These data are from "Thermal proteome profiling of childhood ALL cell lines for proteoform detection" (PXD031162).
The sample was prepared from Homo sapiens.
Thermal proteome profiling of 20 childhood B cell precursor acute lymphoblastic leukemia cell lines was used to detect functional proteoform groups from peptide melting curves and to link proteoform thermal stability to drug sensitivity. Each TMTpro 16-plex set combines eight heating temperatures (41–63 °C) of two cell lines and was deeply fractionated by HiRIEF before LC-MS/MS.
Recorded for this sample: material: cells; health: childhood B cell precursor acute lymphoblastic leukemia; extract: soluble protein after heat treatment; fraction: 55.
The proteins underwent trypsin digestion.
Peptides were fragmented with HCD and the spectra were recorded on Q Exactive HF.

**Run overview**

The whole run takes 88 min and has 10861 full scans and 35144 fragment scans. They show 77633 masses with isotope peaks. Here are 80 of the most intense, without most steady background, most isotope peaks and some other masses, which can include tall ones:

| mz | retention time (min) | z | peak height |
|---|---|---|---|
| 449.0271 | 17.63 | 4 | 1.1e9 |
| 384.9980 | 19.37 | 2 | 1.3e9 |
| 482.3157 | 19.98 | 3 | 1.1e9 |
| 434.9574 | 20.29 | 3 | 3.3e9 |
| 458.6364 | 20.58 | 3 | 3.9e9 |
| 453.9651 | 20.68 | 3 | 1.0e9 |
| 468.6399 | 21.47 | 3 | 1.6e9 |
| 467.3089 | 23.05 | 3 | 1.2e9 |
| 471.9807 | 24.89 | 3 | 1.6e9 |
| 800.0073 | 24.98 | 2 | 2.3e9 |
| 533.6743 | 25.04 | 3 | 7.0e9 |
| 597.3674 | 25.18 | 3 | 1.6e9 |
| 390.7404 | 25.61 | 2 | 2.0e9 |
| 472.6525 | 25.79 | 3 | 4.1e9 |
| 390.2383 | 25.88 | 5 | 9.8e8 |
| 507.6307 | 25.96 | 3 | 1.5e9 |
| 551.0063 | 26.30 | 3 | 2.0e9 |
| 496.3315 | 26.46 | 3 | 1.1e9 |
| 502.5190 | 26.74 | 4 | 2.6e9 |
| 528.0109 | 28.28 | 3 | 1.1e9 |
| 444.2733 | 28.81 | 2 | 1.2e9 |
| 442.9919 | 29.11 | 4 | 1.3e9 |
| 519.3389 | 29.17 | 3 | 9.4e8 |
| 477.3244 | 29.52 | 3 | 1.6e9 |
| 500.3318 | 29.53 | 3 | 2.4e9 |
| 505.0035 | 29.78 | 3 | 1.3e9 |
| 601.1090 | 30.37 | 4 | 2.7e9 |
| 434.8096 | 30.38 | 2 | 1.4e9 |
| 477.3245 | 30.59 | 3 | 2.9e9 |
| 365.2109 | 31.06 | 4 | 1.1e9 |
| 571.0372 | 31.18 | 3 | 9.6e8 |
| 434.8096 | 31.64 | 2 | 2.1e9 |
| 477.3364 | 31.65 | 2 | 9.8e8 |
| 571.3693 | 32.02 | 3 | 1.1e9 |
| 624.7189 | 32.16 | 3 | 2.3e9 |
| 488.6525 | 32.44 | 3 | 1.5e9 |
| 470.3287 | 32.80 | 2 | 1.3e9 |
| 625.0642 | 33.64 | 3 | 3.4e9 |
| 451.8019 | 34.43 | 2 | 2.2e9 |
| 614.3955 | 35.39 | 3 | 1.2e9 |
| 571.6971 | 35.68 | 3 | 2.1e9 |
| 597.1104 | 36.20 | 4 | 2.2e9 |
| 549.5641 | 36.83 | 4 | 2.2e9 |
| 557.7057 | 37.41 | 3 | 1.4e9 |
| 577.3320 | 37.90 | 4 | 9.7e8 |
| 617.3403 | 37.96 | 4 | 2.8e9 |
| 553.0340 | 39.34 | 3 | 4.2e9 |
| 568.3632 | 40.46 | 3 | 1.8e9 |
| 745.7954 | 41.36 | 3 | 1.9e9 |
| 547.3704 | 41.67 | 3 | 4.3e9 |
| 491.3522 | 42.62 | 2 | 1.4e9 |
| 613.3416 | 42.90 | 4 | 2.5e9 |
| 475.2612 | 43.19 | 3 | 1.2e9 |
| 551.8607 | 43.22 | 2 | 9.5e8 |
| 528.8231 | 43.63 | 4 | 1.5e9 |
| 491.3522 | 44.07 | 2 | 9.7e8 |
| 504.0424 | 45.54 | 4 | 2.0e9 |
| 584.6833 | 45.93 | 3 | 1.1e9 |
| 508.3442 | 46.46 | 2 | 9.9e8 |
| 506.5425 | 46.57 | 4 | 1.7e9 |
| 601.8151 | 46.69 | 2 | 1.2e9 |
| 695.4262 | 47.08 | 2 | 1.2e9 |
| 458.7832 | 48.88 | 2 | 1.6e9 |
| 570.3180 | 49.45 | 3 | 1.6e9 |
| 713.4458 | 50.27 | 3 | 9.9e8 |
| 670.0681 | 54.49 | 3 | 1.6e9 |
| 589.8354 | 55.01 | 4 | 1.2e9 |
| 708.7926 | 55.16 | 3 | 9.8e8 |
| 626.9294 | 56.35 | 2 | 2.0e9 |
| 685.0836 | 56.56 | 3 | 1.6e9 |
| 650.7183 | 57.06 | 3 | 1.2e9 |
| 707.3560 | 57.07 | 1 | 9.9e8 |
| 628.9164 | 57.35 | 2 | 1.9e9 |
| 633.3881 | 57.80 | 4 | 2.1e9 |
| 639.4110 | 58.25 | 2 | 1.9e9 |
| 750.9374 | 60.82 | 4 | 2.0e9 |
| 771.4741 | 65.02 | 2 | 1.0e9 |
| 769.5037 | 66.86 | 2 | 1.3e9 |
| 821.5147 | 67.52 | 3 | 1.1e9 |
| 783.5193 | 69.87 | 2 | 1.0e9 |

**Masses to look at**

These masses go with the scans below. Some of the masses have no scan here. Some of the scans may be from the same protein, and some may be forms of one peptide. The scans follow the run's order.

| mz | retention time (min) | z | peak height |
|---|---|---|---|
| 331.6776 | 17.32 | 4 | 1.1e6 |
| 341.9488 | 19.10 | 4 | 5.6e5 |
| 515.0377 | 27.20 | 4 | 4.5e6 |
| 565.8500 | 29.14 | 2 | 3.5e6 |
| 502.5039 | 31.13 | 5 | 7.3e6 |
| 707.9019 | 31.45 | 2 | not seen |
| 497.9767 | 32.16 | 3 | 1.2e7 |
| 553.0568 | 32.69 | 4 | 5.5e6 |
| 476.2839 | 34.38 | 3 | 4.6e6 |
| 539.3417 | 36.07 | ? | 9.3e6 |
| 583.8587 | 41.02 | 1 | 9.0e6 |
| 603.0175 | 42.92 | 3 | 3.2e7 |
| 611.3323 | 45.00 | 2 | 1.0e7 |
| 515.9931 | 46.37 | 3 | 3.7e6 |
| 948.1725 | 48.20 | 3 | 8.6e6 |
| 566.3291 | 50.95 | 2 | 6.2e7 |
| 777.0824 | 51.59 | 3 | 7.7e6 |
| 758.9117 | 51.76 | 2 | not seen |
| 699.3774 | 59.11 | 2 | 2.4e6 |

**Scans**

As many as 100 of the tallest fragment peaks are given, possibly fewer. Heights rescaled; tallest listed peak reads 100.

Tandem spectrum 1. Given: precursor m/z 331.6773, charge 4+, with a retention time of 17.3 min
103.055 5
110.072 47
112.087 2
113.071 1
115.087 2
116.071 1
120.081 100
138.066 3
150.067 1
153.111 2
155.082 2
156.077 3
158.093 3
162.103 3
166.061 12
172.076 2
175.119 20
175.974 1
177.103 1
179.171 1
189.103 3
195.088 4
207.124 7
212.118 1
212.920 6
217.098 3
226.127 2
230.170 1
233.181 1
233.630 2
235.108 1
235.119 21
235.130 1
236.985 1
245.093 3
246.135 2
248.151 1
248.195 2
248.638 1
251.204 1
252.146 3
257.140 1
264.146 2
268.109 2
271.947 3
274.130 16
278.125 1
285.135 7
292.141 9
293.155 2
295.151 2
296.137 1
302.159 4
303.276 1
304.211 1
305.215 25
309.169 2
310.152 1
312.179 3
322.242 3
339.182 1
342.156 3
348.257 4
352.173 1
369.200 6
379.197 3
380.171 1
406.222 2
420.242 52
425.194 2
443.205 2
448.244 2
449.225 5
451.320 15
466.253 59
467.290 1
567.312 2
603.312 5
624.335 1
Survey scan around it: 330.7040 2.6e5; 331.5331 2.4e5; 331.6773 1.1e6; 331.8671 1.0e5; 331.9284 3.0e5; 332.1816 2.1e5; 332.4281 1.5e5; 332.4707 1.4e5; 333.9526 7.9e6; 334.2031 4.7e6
Annotation:
- 175.12: y1
- 312.18: y2
- 369.20: y3
- 466.25: y4
- 233.63: y4++
- 603.31: y5
- 302.16: y5++
- 379.20: y7++
- 420.24: b1
- 567.31: b2
- 624.34: b3
- 158.09: y1-NH3
- 295.15: y2-NH3
- 352.17: y3-NH3
- 448.24: y4-H2O
- 449.23: y4-NH3
- 155.08: GP internal
- 195.09: GH internal
- 207.12: PH-CO internal
- 235.12: PH internal
- 292.14: GPH internal
- 110.07: immonium H
- 112.09: immonium R-NH3
- 120.08: immonium F
- 305.22: intact tag
Rank 1: (+304.21)-DFGPHPGHR
ID confidence: 99%
From: Autophagy-related protein 2 homolog A (ATG2A, Q2TAZ0)

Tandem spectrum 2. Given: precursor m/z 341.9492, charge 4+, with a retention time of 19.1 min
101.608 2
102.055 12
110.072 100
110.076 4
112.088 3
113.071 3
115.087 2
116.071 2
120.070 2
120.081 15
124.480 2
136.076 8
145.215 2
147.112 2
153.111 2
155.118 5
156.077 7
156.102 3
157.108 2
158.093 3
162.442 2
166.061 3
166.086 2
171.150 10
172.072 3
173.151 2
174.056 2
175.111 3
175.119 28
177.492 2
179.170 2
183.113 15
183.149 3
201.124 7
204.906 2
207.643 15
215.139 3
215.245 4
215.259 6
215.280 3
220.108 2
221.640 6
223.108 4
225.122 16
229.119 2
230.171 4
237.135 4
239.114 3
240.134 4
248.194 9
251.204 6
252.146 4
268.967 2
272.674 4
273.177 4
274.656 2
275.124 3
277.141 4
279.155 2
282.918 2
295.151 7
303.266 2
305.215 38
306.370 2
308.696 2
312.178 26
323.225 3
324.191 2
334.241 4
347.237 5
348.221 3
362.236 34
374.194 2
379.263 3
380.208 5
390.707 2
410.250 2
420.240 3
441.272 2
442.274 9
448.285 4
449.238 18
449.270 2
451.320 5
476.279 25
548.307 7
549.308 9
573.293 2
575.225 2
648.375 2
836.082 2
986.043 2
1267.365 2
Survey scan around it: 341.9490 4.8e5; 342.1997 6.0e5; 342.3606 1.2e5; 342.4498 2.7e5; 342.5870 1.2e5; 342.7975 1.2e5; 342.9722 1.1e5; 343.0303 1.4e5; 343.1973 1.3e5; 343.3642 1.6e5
Annotation:
- 175.12: y1
- 312.18: y2
- 449.24: y3
- 225.12: y3++
- 548.31: y4
- 274.66: y4++
- 324.19: y5++
- 362.24: b1
- 476.28: b2
- 157.11: y1-H2O
- 158.09: y1-NH3
- 295.15: y2-NH3
- 334.24: a1
- 448.29: a2
- 201.12: EV-CO internal
- 229.12: EV internal
- 237.14: VH internal
- 275.12: HH internal
- 374.19: VHH internal
- 441.27: LEVV internal
- 102.06: immonium E
- 110.07: immonium H
- 112.09: immonium R-NH3
- 305.22: intact tag
Rank 1: (+304.21)-GNLEVVHHR
ID confidence: 95%
From: Elongator complex protein 1 (ELP1, O95163)

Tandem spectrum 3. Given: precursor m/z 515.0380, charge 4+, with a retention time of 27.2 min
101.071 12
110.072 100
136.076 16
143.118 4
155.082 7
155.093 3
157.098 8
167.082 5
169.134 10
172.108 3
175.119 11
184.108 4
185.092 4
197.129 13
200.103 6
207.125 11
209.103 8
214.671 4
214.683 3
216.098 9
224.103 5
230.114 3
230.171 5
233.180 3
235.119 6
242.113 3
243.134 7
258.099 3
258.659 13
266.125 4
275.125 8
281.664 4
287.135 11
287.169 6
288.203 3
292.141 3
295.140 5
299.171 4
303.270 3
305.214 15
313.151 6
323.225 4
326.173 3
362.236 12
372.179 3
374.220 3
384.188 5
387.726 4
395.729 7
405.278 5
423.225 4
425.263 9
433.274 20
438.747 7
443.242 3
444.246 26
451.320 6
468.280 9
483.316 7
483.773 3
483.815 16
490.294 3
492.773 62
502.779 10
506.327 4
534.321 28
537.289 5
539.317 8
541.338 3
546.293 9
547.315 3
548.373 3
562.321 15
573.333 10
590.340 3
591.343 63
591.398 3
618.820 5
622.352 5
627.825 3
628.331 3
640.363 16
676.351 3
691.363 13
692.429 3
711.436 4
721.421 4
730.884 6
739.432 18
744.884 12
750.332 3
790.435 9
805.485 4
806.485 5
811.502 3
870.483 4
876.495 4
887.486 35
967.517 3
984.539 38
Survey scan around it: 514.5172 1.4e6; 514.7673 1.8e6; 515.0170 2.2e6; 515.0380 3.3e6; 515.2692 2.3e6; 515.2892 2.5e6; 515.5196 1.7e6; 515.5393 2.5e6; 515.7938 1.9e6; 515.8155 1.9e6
Annotation:
- 175.12: y1
- 288.20: y2
- 425.26: y3
- 562.32: y4
- 281.66: y4++
- 691.36: y5
- 790.44: y6
- 887.49: y7
- 444.25: y7++
- 984.54: y8
- 492.77: y8++
- 362.24: b1
- 433.27: b2
- 534.32: b3
- 591.34: b4
- 967.52: y8-NH3
- 573.33: b4-H2O
- 405.28: a2
- 506.33: a3
- 155.08: GP internal
- 157.10: PS-CO internal
- 167.08: PS-H2O internal
- 169.13: VP-CO internal
- 172.11: QA-CO internal
- 185.09: PS internal
- 197.13: VP internal
- 200.10: QA internal
- 216.10: SQ internal
- 224.10: GPS-H2O internal
- 230.11: ATG internal
- 242.11: GPS internal
- 275.13: HH internal
- 287.14: SQA internal
- 295.14: PSQ-H2O internal
- 299.17: QAV internal
- 313.15: PSQ internal
- 326.17: PVE internal
- 384.19: PSQA internal
- 423.23: PPVE internal
- 101.07: immonium Q
- 110.07: immonium H
- 305.21: intact tag
Rank 1: (+304.21)-GATGPSQAVPPVEHHLR
ID confidence: 99%
From: Hexosaminidase D (HEXD, Q8WVB3)

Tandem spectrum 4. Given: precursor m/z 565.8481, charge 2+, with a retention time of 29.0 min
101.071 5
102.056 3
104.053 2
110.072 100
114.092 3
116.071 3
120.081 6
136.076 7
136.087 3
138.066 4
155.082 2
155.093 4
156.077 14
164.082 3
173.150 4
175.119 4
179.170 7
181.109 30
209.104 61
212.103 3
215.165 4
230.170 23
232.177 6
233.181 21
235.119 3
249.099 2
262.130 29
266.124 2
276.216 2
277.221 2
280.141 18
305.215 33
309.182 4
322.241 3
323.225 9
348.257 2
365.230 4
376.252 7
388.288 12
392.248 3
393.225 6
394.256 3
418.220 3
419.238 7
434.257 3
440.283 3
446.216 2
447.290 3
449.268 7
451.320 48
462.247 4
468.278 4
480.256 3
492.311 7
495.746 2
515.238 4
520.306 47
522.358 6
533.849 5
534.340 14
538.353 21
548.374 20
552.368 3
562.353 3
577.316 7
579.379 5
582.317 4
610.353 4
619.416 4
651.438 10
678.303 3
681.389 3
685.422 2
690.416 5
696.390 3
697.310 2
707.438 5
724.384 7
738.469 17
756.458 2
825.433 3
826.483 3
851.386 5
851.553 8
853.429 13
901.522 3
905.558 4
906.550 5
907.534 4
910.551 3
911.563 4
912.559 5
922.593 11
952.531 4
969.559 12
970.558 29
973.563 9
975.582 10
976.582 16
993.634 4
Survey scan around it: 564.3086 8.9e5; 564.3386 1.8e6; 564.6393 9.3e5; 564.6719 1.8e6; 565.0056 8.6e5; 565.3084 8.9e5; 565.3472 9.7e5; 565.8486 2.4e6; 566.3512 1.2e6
Annotation:
- 451.32: y1
- 538.35: y2
- 651.44: y3
- 738.47: y4
- 851.55: y5
- 922.59: y6
- 993.63: y7
- 209.10: b2
- 280.14: b3
- 393.23: b4
- 480.26: b5
- 905.56: y6-NH3
- 262.13: b3-H2O
- 462.25: b5-H2O
- 181.11: a2
- 365.23: a4
- 110.07: immonium H
- 305.22: intact tag
Rank 1: HAALSLSK(+304.21)
ID confidence: 99%
From: Integrin-linked kinase-associated serine/threonine phosphatase 2C (ILKAP, Q9H0C8)

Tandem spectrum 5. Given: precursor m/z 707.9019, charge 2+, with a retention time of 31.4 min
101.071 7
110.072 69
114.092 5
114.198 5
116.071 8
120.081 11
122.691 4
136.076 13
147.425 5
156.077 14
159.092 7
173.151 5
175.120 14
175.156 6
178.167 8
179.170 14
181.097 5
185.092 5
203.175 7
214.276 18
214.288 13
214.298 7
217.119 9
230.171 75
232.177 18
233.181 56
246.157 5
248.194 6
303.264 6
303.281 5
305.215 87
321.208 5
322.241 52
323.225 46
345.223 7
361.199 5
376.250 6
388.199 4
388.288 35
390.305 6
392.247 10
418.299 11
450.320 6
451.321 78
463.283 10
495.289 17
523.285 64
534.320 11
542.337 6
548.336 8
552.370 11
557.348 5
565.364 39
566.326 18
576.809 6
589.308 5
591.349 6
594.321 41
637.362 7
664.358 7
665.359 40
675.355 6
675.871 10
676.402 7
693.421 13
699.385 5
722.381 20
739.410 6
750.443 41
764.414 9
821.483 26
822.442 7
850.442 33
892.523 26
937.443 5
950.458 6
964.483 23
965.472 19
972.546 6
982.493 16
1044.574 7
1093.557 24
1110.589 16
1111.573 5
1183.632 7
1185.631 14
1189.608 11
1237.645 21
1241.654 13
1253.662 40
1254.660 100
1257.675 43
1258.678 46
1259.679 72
Annotation:
- 451.32: y1
- 565.36: y2
- 693.42: y3
- 750.44: y4
- 821.48: y5
- 892.52: y6
- 523.29: b1
- 594.32: b2
- 665.36: b3
- 722.38: b4
- 850.44: b5
- 964.48: b6
- 548.34: y2-NH3
- 676.40: y3-NH3
- 495.29: a1
- 566.33: a2
- 637.36: a3
- 822.44: a5
- 699.39: parent-NH3++
- 101.07: immonium Q
- 159.09: immonium W
- 305.22: intact tag
Rank 1: (+304.21)-W(+31.99)AAGQNK(+304.21)
ID confidence: 90%
From: Endothelial differentiation-related factor 1 (EDF1, O60869)

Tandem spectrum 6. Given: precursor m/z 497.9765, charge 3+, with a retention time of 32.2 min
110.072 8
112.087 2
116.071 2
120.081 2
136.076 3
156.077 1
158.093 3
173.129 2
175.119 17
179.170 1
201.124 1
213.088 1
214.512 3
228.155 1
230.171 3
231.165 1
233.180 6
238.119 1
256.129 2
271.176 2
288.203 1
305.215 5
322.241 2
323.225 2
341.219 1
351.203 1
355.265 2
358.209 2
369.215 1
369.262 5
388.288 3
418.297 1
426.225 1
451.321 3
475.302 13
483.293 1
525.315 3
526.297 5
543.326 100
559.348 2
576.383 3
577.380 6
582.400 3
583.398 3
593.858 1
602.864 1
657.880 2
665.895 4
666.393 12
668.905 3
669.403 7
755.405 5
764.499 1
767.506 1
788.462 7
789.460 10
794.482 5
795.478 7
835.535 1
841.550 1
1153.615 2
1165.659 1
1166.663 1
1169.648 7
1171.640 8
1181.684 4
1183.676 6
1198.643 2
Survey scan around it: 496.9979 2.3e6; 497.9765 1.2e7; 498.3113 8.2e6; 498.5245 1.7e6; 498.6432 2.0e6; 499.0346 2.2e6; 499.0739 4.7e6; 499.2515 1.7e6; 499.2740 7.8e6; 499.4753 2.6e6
Annotation:
- 175.12: y1
- 288.20: y2
- 543.33: y5
- 755.41: y7
- 369.26: b1++
- 475.30: b3++
- 559.35: b5++
- 602.86: b6++
- 158.09: y1-NH3
- 271.18: y2-NH3
- 358.21: y3-NH3
- 525.32: y5-H2O
- 526.30: y5-NH3
- 593.86: b6-H2O++
- 173.13: SL-CO internal
- 201.12: SL internal
- 213.09: PD internal
- 238.12: PAS-H2O internal
- 256.13: PAS internal
- 369.22: PASL internal
- 112.09: immonium R-NH3
- 305.22: intact tag
Rank 1: (+304.21)-K(+304.21)PDPASLR
ID confidence: 95%
From: Anamorsin (CIAPIN1, Q6FI81)

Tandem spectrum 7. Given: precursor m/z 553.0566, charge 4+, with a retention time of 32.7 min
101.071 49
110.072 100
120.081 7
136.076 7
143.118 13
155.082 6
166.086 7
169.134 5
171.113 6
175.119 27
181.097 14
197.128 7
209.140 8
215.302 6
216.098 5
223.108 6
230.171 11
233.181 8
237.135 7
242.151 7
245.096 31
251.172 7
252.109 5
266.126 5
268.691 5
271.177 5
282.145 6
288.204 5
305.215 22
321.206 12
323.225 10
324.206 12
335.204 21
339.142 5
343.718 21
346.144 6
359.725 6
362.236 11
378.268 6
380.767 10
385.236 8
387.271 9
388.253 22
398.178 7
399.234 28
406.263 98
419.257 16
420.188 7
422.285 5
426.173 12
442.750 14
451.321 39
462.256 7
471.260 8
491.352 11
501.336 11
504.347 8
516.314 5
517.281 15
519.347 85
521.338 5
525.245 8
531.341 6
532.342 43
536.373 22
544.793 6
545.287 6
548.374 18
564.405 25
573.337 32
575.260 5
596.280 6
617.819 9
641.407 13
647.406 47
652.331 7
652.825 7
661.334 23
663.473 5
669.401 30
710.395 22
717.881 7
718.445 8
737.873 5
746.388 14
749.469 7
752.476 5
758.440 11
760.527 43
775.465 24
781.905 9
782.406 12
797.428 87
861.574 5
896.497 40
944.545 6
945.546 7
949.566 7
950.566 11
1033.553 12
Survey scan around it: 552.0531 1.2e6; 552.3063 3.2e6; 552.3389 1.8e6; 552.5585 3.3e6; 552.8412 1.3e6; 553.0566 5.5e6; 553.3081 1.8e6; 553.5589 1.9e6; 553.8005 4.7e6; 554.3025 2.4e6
Annotation:
- 175.12: y1
- 288.20: y2
- 387.27: y3
- 516.31: y4
- 573.34: y5
- 710.40: y6
- 797.43: y7
- 896.50: y8
- 1033.55: y9
- 517.28: y9++
- 617.82: y11++
- 661.33: y12++
- 717.88: y13++
- 746.39: y14++
- 781.91: y15++
- 406.26: b1
- 519.35: b2
- 647.41: b3
- 718.45: b4
- 775.47: b5
- 271.18: y2-NH3
- 652.33: y12-H2O++
- 652.83: y12-NH3++
- 737.87: y14-NH3++
- 501.34: b2-H2O
- 758.44: b5-NH3
- 378.27: a1
- 491.35: a2
- 143.12: GL-CO internal
- 171.11: GL internal
- 209.14: HV-CO internal
- 237.14: HV internal
- 242.15: LQ internal
- 252.11: NH internal
- 339.14: SNH internal
- 426.17: SSNH internal
- 101.07: immonium Q
- 110.07: immonium H
- 305.22: intact tag
- 782.41: y15++ iso1
Rank 1: (+304.21)-TLQAGLSSNHVSHGEVLR
ID confidence: 99%
From: Elongator complex protein 1 (ELP1, O95163)

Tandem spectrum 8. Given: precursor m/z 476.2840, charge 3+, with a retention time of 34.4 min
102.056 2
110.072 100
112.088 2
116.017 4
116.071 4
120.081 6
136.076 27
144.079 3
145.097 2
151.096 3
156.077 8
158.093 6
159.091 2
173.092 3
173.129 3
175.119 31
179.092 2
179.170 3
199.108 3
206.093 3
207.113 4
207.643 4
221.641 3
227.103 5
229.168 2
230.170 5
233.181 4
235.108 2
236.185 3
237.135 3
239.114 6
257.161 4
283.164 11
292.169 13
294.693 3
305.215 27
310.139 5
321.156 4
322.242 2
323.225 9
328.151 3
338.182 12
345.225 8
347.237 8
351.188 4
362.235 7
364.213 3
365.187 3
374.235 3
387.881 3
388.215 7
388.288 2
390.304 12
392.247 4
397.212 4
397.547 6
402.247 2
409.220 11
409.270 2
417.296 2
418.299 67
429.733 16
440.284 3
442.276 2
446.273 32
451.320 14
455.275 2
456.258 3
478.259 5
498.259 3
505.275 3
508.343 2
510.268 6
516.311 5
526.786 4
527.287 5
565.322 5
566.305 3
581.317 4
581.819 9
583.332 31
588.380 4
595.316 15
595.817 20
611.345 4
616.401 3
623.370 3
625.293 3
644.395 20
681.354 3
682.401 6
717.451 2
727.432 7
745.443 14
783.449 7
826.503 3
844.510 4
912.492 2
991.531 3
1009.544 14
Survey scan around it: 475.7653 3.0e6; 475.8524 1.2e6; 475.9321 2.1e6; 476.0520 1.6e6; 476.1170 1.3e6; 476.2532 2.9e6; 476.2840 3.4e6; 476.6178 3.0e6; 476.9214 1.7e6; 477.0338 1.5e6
Annotation:
- 175.12: y1
- 345.23: y3
- 446.27: y4
- 583.33: y5
- 292.17: y5++
- 682.40: y6
- 783.45: y7
- 912.49: y8
- 1009.54: y9
- 505.28: y9++
- 418.30: b1
- 644.40: b3
- 745.44: b4
- 844.51: b5
- 158.09: y1-NH3
- 257.16: y2-NH3
- 565.32: y5-H2O
- 566.31: y5-NH3
- 283.16: y5-H2O++
- 991.53: y9-H2O
- 727.43: b4-H2O
- 826.50: b5-H2O
- 390.30: a1
- 616.40: a3
- 717.45: a4
- 145.10: TA-CO internal
- 173.09: TA internal
- 199.11: PE-CO internal
- 227.10: PE internal
- 237.14: VH internal
- 239.11: HT internal
- 310.14: PET-H2O internal
- 328.15: PET internal
- 338.18: TVH internal
- 409.22: VHTA internal
- 102.06: immonium E
- 110.07: immonium H
- 112.09: immonium R-NH3
- 305.22: intact tag
Rank 1: (+304.21)-LPETVHTAVR
ID confidence: 99%
From: Transportin-3 (TNPO3, Q9Y5L0)

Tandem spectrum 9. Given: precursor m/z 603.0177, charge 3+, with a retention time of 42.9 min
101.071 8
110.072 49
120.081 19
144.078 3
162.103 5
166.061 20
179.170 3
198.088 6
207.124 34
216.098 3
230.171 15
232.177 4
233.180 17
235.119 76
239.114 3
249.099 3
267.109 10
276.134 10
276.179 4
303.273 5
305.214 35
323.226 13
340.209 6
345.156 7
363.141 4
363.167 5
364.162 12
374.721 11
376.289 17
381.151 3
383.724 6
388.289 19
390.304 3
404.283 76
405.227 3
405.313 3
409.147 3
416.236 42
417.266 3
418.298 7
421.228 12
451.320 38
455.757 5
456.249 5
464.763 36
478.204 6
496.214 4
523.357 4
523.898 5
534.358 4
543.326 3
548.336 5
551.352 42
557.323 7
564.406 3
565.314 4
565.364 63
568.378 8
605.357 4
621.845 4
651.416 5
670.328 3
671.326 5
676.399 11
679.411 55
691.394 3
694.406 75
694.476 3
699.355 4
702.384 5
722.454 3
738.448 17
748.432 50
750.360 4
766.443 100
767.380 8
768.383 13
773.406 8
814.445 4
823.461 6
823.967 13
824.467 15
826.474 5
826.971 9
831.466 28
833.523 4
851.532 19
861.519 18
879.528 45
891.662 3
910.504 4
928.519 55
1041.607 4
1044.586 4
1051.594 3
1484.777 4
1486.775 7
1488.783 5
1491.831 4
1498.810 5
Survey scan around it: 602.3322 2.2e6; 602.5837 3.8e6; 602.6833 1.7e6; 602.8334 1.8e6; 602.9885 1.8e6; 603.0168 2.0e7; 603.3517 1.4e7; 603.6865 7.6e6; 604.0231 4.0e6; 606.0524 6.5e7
Annotation:
- 451.32: y1
- 565.36: y2
- 694.41: y3
- 831.47: y4
- 416.24: y4++
- 928.52: y5
- 464.76: y5++
- 1041.61: y6
- 702.38: y9++
- 404.28: b1
- 551.35: b2
- 679.41: b3
- 766.44: b4
- 879.53: b5
- 557.32: b7++
- 621.85: b8++
- 548.34: y2-NH3
- 676.40: y3-H2O
- 814.45: y4-NH3
- 910.50: y5-H2O
- 455.76: y5-H2O++
- 456.25: y5-NH3++
- 748.43: b4-H2O
- 861.52: b5-H2O
- 376.29: a1
- 523.36: a2
- 651.42: a3
- 738.45: a4
- 851.53: a5
- 198.09: QS-H2O internal
- 207.12: PH-CO internal
- 216.10: QS internal
- 235.12: PH internal
- 239.11: HE-CO internal
- 249.10: HE-H2O internal
- 267.11: HE internal
- 276.13: FQ internal
- 345.16: FQS-H2O internal
- 363.14: HEN-H2O internal
- 363.17: FQS internal
- 364.16: PHE internal
- 381.15: HEN internal
- 478.20: PHEN internal
- 101.07: immonium Q
- 110.07: immonium H
- 120.08: immonium F
- 305.21: intact tag
Rank 1: (+304.21)-VFQSLPHENK(+304.21)
ID confidence: 99%
From: Cystatin-B (CSTB, P04080)

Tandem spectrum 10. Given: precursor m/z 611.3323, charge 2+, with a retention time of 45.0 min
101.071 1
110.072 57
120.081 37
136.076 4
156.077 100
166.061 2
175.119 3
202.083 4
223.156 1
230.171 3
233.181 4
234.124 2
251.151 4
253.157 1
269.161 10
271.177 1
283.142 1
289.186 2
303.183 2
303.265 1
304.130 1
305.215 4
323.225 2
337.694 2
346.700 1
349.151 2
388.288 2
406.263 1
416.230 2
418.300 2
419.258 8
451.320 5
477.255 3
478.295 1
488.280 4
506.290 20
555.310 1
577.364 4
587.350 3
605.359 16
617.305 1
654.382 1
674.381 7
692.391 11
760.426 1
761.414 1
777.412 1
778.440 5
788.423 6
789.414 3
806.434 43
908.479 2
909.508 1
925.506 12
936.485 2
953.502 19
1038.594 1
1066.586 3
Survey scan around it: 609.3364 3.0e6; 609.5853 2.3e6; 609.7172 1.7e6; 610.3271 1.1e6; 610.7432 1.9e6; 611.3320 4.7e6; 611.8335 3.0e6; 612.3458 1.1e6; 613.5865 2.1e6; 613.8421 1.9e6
Annotation:
- 156.08: y1
- 269.16: y2
- 416.23: y3
- 617.31: y5
- 419.26: b1
- 506.29: b2
- 605.36: b3
- 692.39: b4
- 806.43: b5
- 953.50: b6
- 1066.59: b7
- 251.15: y2-H2O
- 488.28: b2-H2O
- 587.35: b3-H2O
- 674.38: b4-H2O
- 788.42: b5-H2O
- 789.41: b5-NH3
- 478.30: a2
- 577.36: a3
- 778.44: a5
- 925.51: a6
- 1038.59: a7
- 202.08: SN internal
- 349.15: SNF internal
- 110.07: immonium H
- 120.08: immonium F
- 305.22: intact tag
Rank 1: (+304.21)-NSVSNFLH
ID confidence: 99%
From: Acetyl-CoA carboxylase 1 (ACACA, Q13085)

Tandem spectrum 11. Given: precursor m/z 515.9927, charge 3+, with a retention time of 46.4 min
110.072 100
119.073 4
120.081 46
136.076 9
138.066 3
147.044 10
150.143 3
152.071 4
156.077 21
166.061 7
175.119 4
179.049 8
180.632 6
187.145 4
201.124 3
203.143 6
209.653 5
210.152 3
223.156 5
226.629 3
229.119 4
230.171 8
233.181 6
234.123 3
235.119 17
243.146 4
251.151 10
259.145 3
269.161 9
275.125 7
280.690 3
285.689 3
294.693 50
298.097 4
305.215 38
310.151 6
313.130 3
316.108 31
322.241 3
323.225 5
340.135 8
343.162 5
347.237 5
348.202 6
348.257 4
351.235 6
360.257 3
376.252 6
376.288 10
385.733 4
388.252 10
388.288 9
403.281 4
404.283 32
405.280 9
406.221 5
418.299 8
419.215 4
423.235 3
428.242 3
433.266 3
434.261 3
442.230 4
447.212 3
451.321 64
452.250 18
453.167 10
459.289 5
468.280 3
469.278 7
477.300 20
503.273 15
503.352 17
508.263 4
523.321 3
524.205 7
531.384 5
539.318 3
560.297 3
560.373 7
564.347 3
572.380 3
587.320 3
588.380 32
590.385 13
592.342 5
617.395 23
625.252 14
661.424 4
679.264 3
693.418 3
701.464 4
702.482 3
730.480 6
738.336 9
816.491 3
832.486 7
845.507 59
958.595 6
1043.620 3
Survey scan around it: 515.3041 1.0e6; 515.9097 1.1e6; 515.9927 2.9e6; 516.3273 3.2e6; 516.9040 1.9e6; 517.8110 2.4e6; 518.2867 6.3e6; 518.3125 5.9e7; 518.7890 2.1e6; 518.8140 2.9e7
Annotation:
- 451.32: y1
- 588.38: y2
- 294.69: y2++
- 701.46: y3
- 351.24: y3++
- 816.49: y4
- 1043.62: y7
- 404.28: b1
- 503.35: b2
- 560.37: b3
- 617.40: b4
- 730.48: b5
- 845.51: b6
- 958.60: b7
- 539.32: b8-H2O++
- 376.29: a1
- 702.48: a5
- 201.12: LD-CO internal
- 223.16: IH-CO internal
- 229.12: LD internal
- 251.15: IH internal
- 343.16: GGLD internal
- 110.07: immonium H
- 305.22: intact tag
Rank 1: (+304.21)-VVGGLDIHK(+304.21)
ID confidence: 99%
From: Calcineurin subunit B type 1 (PPP3R1, P63098)

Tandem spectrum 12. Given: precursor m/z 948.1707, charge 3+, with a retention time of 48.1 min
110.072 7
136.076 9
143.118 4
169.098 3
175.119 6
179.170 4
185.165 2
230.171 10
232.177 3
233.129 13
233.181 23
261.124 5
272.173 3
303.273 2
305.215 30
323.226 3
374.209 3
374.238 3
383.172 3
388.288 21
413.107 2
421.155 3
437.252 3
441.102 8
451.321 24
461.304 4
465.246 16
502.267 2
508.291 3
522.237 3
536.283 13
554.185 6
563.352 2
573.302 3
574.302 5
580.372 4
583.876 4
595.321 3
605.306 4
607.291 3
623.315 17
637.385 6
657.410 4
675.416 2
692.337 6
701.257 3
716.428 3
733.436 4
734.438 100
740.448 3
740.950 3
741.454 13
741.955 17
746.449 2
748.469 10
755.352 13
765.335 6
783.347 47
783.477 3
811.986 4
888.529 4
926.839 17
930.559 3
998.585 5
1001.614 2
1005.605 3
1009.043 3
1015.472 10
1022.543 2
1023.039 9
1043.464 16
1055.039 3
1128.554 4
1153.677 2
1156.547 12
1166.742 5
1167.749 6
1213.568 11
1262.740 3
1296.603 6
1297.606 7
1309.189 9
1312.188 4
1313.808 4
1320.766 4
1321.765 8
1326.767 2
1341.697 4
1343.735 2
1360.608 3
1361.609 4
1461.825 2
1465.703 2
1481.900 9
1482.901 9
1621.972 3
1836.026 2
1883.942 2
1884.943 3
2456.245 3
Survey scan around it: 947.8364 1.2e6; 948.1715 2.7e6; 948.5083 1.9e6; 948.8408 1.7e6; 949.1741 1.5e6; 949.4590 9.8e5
Annotation:
- 451.32: y1
- 637.39: y3
- 734.44: y4
- 1166.74: y5
- 583.88: y5++
- 1313.81: y6
- 657.41: y6++
- 1481.90: y8
- 741.45: y8++
- 465.25: b1
- 536.28: b2
- 623.32: b3
- 783.35: b4
- 1043.46: b6
- 1156.55: b7
- 1213.57: b8
- 1360.61: b9
- 716.43: y4-H2O
- 605.31: b3-H2O
- 765.34: b4-H2O
- 1296.60: b9-CH4SO
- 437.25: a1
- 508.29: a2
- 595.32: a3
- 755.35: a4
- 1015.47: a6
- 1128.55: a7
- 169.10: PA internal
- 233.13: PY-CO internal
- 261.12: PY internal
- 374.21: PYL internal
- 421.16: C(+57.02)PY internal
- 748.47: PAFK(+304.21) internal
- 136.08: immonium Y
- 305.22: intact tag
- 741.96: y8++ iso1
- 1167.75: y5 iso1
- 1297.61: b9-CH4SO iso1
- 1361.61: b9 iso1
- 1482.90: y8 iso1
Rank 1: (+304.21)-C(+57.02)ASC(+57.02)PYLGM(+15.99)PAFK(+304.21)PGEK(+304.21) with an M+1 precursor
ID confidence: 99%
From: Anamorsin (CIAPIN1, Q6FI81)

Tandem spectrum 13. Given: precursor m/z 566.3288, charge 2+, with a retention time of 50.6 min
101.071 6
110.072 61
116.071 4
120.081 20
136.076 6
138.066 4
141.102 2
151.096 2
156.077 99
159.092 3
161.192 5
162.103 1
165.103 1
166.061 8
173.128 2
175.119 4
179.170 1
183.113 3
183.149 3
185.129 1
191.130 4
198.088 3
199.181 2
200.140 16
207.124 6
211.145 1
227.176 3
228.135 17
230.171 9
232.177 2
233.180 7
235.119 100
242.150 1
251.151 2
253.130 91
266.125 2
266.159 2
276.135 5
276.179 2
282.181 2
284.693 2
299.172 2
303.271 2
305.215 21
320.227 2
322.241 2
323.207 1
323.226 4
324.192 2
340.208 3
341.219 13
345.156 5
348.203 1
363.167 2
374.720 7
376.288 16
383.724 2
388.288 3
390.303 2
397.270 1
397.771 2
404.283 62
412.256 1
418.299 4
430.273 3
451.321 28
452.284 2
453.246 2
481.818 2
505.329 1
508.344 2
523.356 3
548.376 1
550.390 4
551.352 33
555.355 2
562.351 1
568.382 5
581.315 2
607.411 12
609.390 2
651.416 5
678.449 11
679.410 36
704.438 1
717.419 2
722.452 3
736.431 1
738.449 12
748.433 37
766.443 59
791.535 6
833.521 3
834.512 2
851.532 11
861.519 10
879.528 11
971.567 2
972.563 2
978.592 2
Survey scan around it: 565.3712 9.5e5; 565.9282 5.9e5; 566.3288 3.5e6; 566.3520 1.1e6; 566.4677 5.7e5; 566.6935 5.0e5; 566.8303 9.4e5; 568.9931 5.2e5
Compared with scan 9, this peptide measures about 675.39 Da lighter. Shared peaks include scan 9's b1, b2, b3, b4 and b5. Moved by the same mass: that scan's y4 to 156.08 (y1 here), y5 to 253.13 (y2 here).
Annotation:
- 156.08: y1
- 253.13: y2
- 453.25: y4
- 404.28: b1
- 551.35: b2
- 679.41: b3
- 766.44: b4
- 879.53: b5
- 138.07: y1-H2O
- 235.12: y2-H2O
- 348.20: y3-H2O
- 748.43: b4-H2O
- 861.52: b5-H2O
- 376.29: a1
- 523.36: a2
- 651.42: a3
- 738.45: a4
- 851.53: a5
- 183.15: LP-CO internal
- 211.15: LP internal
- 276.14: FQ internal
- 345.16: FQS-H2O internal
- 363.17: FQS internal
- 101.07: immonium Q
- 110.07: immonium H
- 120.08: immonium F
- 305.22: intact tag
Rank 1: (+304.21)-VFQSLPH
ID confidence: 98%
From: Cystatin-B (CSTB, P04080)

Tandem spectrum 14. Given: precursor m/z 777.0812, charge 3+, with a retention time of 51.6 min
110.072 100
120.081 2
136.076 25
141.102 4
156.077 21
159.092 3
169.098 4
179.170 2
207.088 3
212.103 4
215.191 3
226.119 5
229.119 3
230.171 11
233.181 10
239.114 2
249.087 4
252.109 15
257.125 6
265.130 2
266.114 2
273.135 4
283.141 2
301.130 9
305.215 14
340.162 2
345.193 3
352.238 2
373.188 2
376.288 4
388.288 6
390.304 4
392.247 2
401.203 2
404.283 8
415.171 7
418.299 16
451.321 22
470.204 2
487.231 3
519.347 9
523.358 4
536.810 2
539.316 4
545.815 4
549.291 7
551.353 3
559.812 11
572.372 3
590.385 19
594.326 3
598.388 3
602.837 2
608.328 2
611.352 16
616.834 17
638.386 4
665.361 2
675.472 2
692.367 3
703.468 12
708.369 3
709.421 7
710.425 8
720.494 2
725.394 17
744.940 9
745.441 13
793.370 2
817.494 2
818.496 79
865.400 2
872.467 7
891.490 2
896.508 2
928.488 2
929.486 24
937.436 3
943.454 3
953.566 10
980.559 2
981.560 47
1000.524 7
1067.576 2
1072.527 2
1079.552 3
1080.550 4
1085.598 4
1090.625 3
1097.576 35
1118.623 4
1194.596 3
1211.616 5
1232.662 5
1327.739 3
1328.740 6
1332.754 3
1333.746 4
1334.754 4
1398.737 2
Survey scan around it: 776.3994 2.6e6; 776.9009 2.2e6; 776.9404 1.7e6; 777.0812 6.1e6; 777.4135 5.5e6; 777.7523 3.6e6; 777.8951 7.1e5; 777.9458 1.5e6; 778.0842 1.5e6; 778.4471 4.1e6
Annotation:
- 451.32: y1
- 611.35: y2
- 725.39: y3
- 872.47: y4
- 929.49: y5
- 1000.52: y6
- 1097.58: y7
- 549.29: y7++
- 1211.62: y8
- 418.30: b1
- 519.35: b2
- 590.39: b3
- 703.47: b4
- 818.50: b5
- 981.56: b6
- 1118.62: b7
- 559.81: b7++
- 1232.66: b8
- 616.83: b8++
- 665.36: b9++
- 594.33: y2-NH3
- 708.37: y3-NH3
- 1080.55: y7-NH3
- 1194.60: y8-NH3
- 572.37: b3-H2O
- 692.37: b10-NH3++
- 390.30: a1
- 675.47: a4
- 953.57: a6
- 1090.63: a7
- 141.10: PA-CO internal
- 169.10: PA internal
- 212.10: NP internal
- 226.12: PAG internal
- 229.12: LD internal
- 252.11: HN internal
- 273.14: YH-CO internal
- 283.14: NPA internal
- 301.13: YH internal
- 340.16: NPAG internal
- 373.19: PAGF internal
- 401.20: TALD internal
- 415.17: YHN internal
- 487.23: PAGFN internal
- 110.07: immonium H
- 120.08: immonium F
- 136.08: immonium Y
- 305.22: intact tag
Rank 1: (+304.21)-LTALDYHNPAGFNC(+57.02)K(+304.21)
ID confidence: 99%
From: RNA transcription, translation and transport factor protein (RTRAF, Q9Y224)

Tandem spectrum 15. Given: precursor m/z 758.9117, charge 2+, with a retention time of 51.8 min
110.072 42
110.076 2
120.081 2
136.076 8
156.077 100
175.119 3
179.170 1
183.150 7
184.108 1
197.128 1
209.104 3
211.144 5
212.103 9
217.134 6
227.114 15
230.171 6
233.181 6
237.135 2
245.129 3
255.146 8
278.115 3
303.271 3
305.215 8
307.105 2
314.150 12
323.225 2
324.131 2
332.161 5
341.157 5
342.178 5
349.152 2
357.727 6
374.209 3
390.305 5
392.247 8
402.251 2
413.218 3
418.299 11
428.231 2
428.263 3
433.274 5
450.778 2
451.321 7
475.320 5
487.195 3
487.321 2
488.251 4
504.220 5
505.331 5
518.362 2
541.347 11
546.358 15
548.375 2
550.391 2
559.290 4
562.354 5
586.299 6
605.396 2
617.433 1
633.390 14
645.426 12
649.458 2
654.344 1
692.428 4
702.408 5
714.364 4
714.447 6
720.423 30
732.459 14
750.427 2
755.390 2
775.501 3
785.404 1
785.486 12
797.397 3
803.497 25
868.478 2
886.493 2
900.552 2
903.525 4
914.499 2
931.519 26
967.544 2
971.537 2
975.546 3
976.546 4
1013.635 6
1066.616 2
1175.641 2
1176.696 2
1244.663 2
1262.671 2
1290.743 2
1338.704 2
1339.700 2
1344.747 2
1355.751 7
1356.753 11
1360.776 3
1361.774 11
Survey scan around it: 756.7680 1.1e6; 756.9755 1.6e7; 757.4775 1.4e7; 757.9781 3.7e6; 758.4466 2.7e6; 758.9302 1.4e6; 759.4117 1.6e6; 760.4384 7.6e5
Annotation:
- 156.08: y1
- 255.15: y2
- 342.18: y3
- 586.30: y5
- 797.40: y7
- 392.25: b1
- 505.33: b2
- 562.35: b3
- 633.39: b4
- 720.42: b5
- 931.52: b7
- 1175.64: b9
- 1262.67: b10
- 237.14: y2-H2O
- 487.32: b2-H2O
- 702.41: b5-H2O
- 914.50: b7-NH3
- 1244.66: b10-H2O
- 605.40: a4
- 692.43: a5
- 903.53: a7
- 184.11: PN-CO internal
- 212.10: PN internal
- 217.13: PF-CO internal
- 245.13: PF internal
- 314.15: PFS-H2O internal
- 332.16: PFS internal
- 110.07: immonium H
- 120.08: immonium F
- 305.22: intact tag
Rank 1: (+304.21)-SIGASPNPFSVH
ID confidence: 99%
From: DNA polymerase alpha catalytic subunit (POLA1, P09884)

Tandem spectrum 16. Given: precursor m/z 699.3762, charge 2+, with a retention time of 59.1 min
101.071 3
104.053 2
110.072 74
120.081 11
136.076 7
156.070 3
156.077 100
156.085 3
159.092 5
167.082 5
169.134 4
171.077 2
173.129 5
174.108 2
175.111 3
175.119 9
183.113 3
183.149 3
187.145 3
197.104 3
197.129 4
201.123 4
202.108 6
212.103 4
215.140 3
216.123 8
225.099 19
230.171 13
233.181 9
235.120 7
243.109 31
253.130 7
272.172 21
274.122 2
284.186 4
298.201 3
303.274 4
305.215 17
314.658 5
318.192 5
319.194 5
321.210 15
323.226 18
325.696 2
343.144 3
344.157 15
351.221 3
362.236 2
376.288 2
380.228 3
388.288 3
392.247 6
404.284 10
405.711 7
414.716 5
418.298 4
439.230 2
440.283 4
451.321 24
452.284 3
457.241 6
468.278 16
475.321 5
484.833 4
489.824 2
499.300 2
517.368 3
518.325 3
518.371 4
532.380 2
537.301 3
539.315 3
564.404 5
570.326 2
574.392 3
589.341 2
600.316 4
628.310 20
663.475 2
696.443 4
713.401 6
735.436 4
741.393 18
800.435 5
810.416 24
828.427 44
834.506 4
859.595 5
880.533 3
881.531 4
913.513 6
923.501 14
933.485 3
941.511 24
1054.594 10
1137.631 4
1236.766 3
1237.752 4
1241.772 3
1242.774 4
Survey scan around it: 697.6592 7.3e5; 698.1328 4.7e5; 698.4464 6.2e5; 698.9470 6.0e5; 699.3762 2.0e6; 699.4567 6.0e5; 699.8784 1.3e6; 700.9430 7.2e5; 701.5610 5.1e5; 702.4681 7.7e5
Annotation:
- 156.08: y1
- 243.11: y2
- 344.16: y3
- 457.24: y4
- 570.33: y5
- 468.28: b1
- 628.31: b2
- 741.39: b3
- 828.43: b4
- 941.51: b5
- 1054.59: b6
- 225.10: y2-H2O
- 439.23: y4-H2O
- 810.42: b4-H2O
- 923.50: b5-H2O
- 1137.63: b7-H2O
- 440.28: a1
- 600.32: a2
- 713.40: a3
- 800.44: a4
- 913.51: a5
- 173.13: LS-CO internal
- 183.11: LS-H2O internal
- 187.15: LT-CO internal
- 197.13: LT-H2O internal
- 201.12: LS internal
- 215.14: LT internal
- 274.12: C(+57.02)L internal
- 110.07: immonium H
- 136.08: immonium Y
- 305.22: intact tag
Rank 1: (+304.21)-YC(+57.02)LSILTSH
ID confidence: 99%
From: Elongator complex protein 1 (ELP1, O95163)

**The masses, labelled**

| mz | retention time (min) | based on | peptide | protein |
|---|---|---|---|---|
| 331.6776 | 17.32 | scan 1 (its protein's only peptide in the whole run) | (+304.21)-DFGPHPGHR | ATG2A (rests on one peptide) |
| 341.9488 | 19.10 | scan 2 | (+304.21)-GNLEVVHHR | ELP1 |
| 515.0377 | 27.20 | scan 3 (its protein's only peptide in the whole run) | (+304.21)-GATGPSQAVPPVEHHLR | HEXD (rests on one peptide) |
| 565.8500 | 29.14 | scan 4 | HAALSLSK(+304.21) | ILKAP |
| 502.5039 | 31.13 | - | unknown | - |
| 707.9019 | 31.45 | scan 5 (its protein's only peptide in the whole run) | (+304.21)-W(+31.99)AAGQNK(+304.21) | EDF1 (rests on one peptide) |
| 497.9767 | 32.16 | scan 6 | (+304.21)-K(+304.21)PDPASLR | CIAPIN1 |
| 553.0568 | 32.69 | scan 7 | (+304.21)-TLQAGLSSNHVSHGEVLR | ELP1 |
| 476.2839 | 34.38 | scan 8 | (+304.21)-LPETVHTAVR | TNPO3 |
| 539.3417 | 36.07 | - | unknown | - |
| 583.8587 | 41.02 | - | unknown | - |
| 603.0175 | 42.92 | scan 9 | (+304.21)-VFQSLPHENK(+304.21) | CSTB |
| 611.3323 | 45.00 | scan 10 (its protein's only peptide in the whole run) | (+304.21)-NSVSNFLH | ACACA (rests on one peptide) |
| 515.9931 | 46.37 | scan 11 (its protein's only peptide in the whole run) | (+304.21)-VVGGLDIHK(+304.21) | PPP3R1 (rests on one peptide) |
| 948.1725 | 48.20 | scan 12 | (+304.21)-C(+57.02)ASC(+57.02)PYLGM(+15.99)PAFK(+304.21)PGEK(+304.21) with an M+1 precursor | CIAPIN1 |
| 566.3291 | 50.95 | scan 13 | (+304.21)-VFQSLPH | CSTB |
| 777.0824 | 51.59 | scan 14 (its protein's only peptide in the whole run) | (+304.21)-LTALDYHNPAGFNC(+57.02)K(+304.21) | RTRAF (rests on one peptide) |
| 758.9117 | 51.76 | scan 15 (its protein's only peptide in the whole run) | (+304.21)-SIGASPNPFSVH | POLA1 (rests on one peptide) |
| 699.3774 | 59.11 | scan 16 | (+304.21)-YC(+57.02)LSILTSH | ELP1 |

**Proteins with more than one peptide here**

- Scans 2, 7 and 16: 3 peptides of Elongator complex protein 1 (ELP1, O95163). These scans cover residues 672-689, 714-722 and 835-843 of its 1332 residues.
- Scans 6 and 12: 2 peptides of Anamorsin (CIAPIN1, Q6FI81). These scans cover residues 226-233 and 285-301 of its 312 residues.
- Scans 9 and 13: 2 peptides of Cystatin-B (CSTB, P04080). These scans cover residues 69-78 of its 98 residues.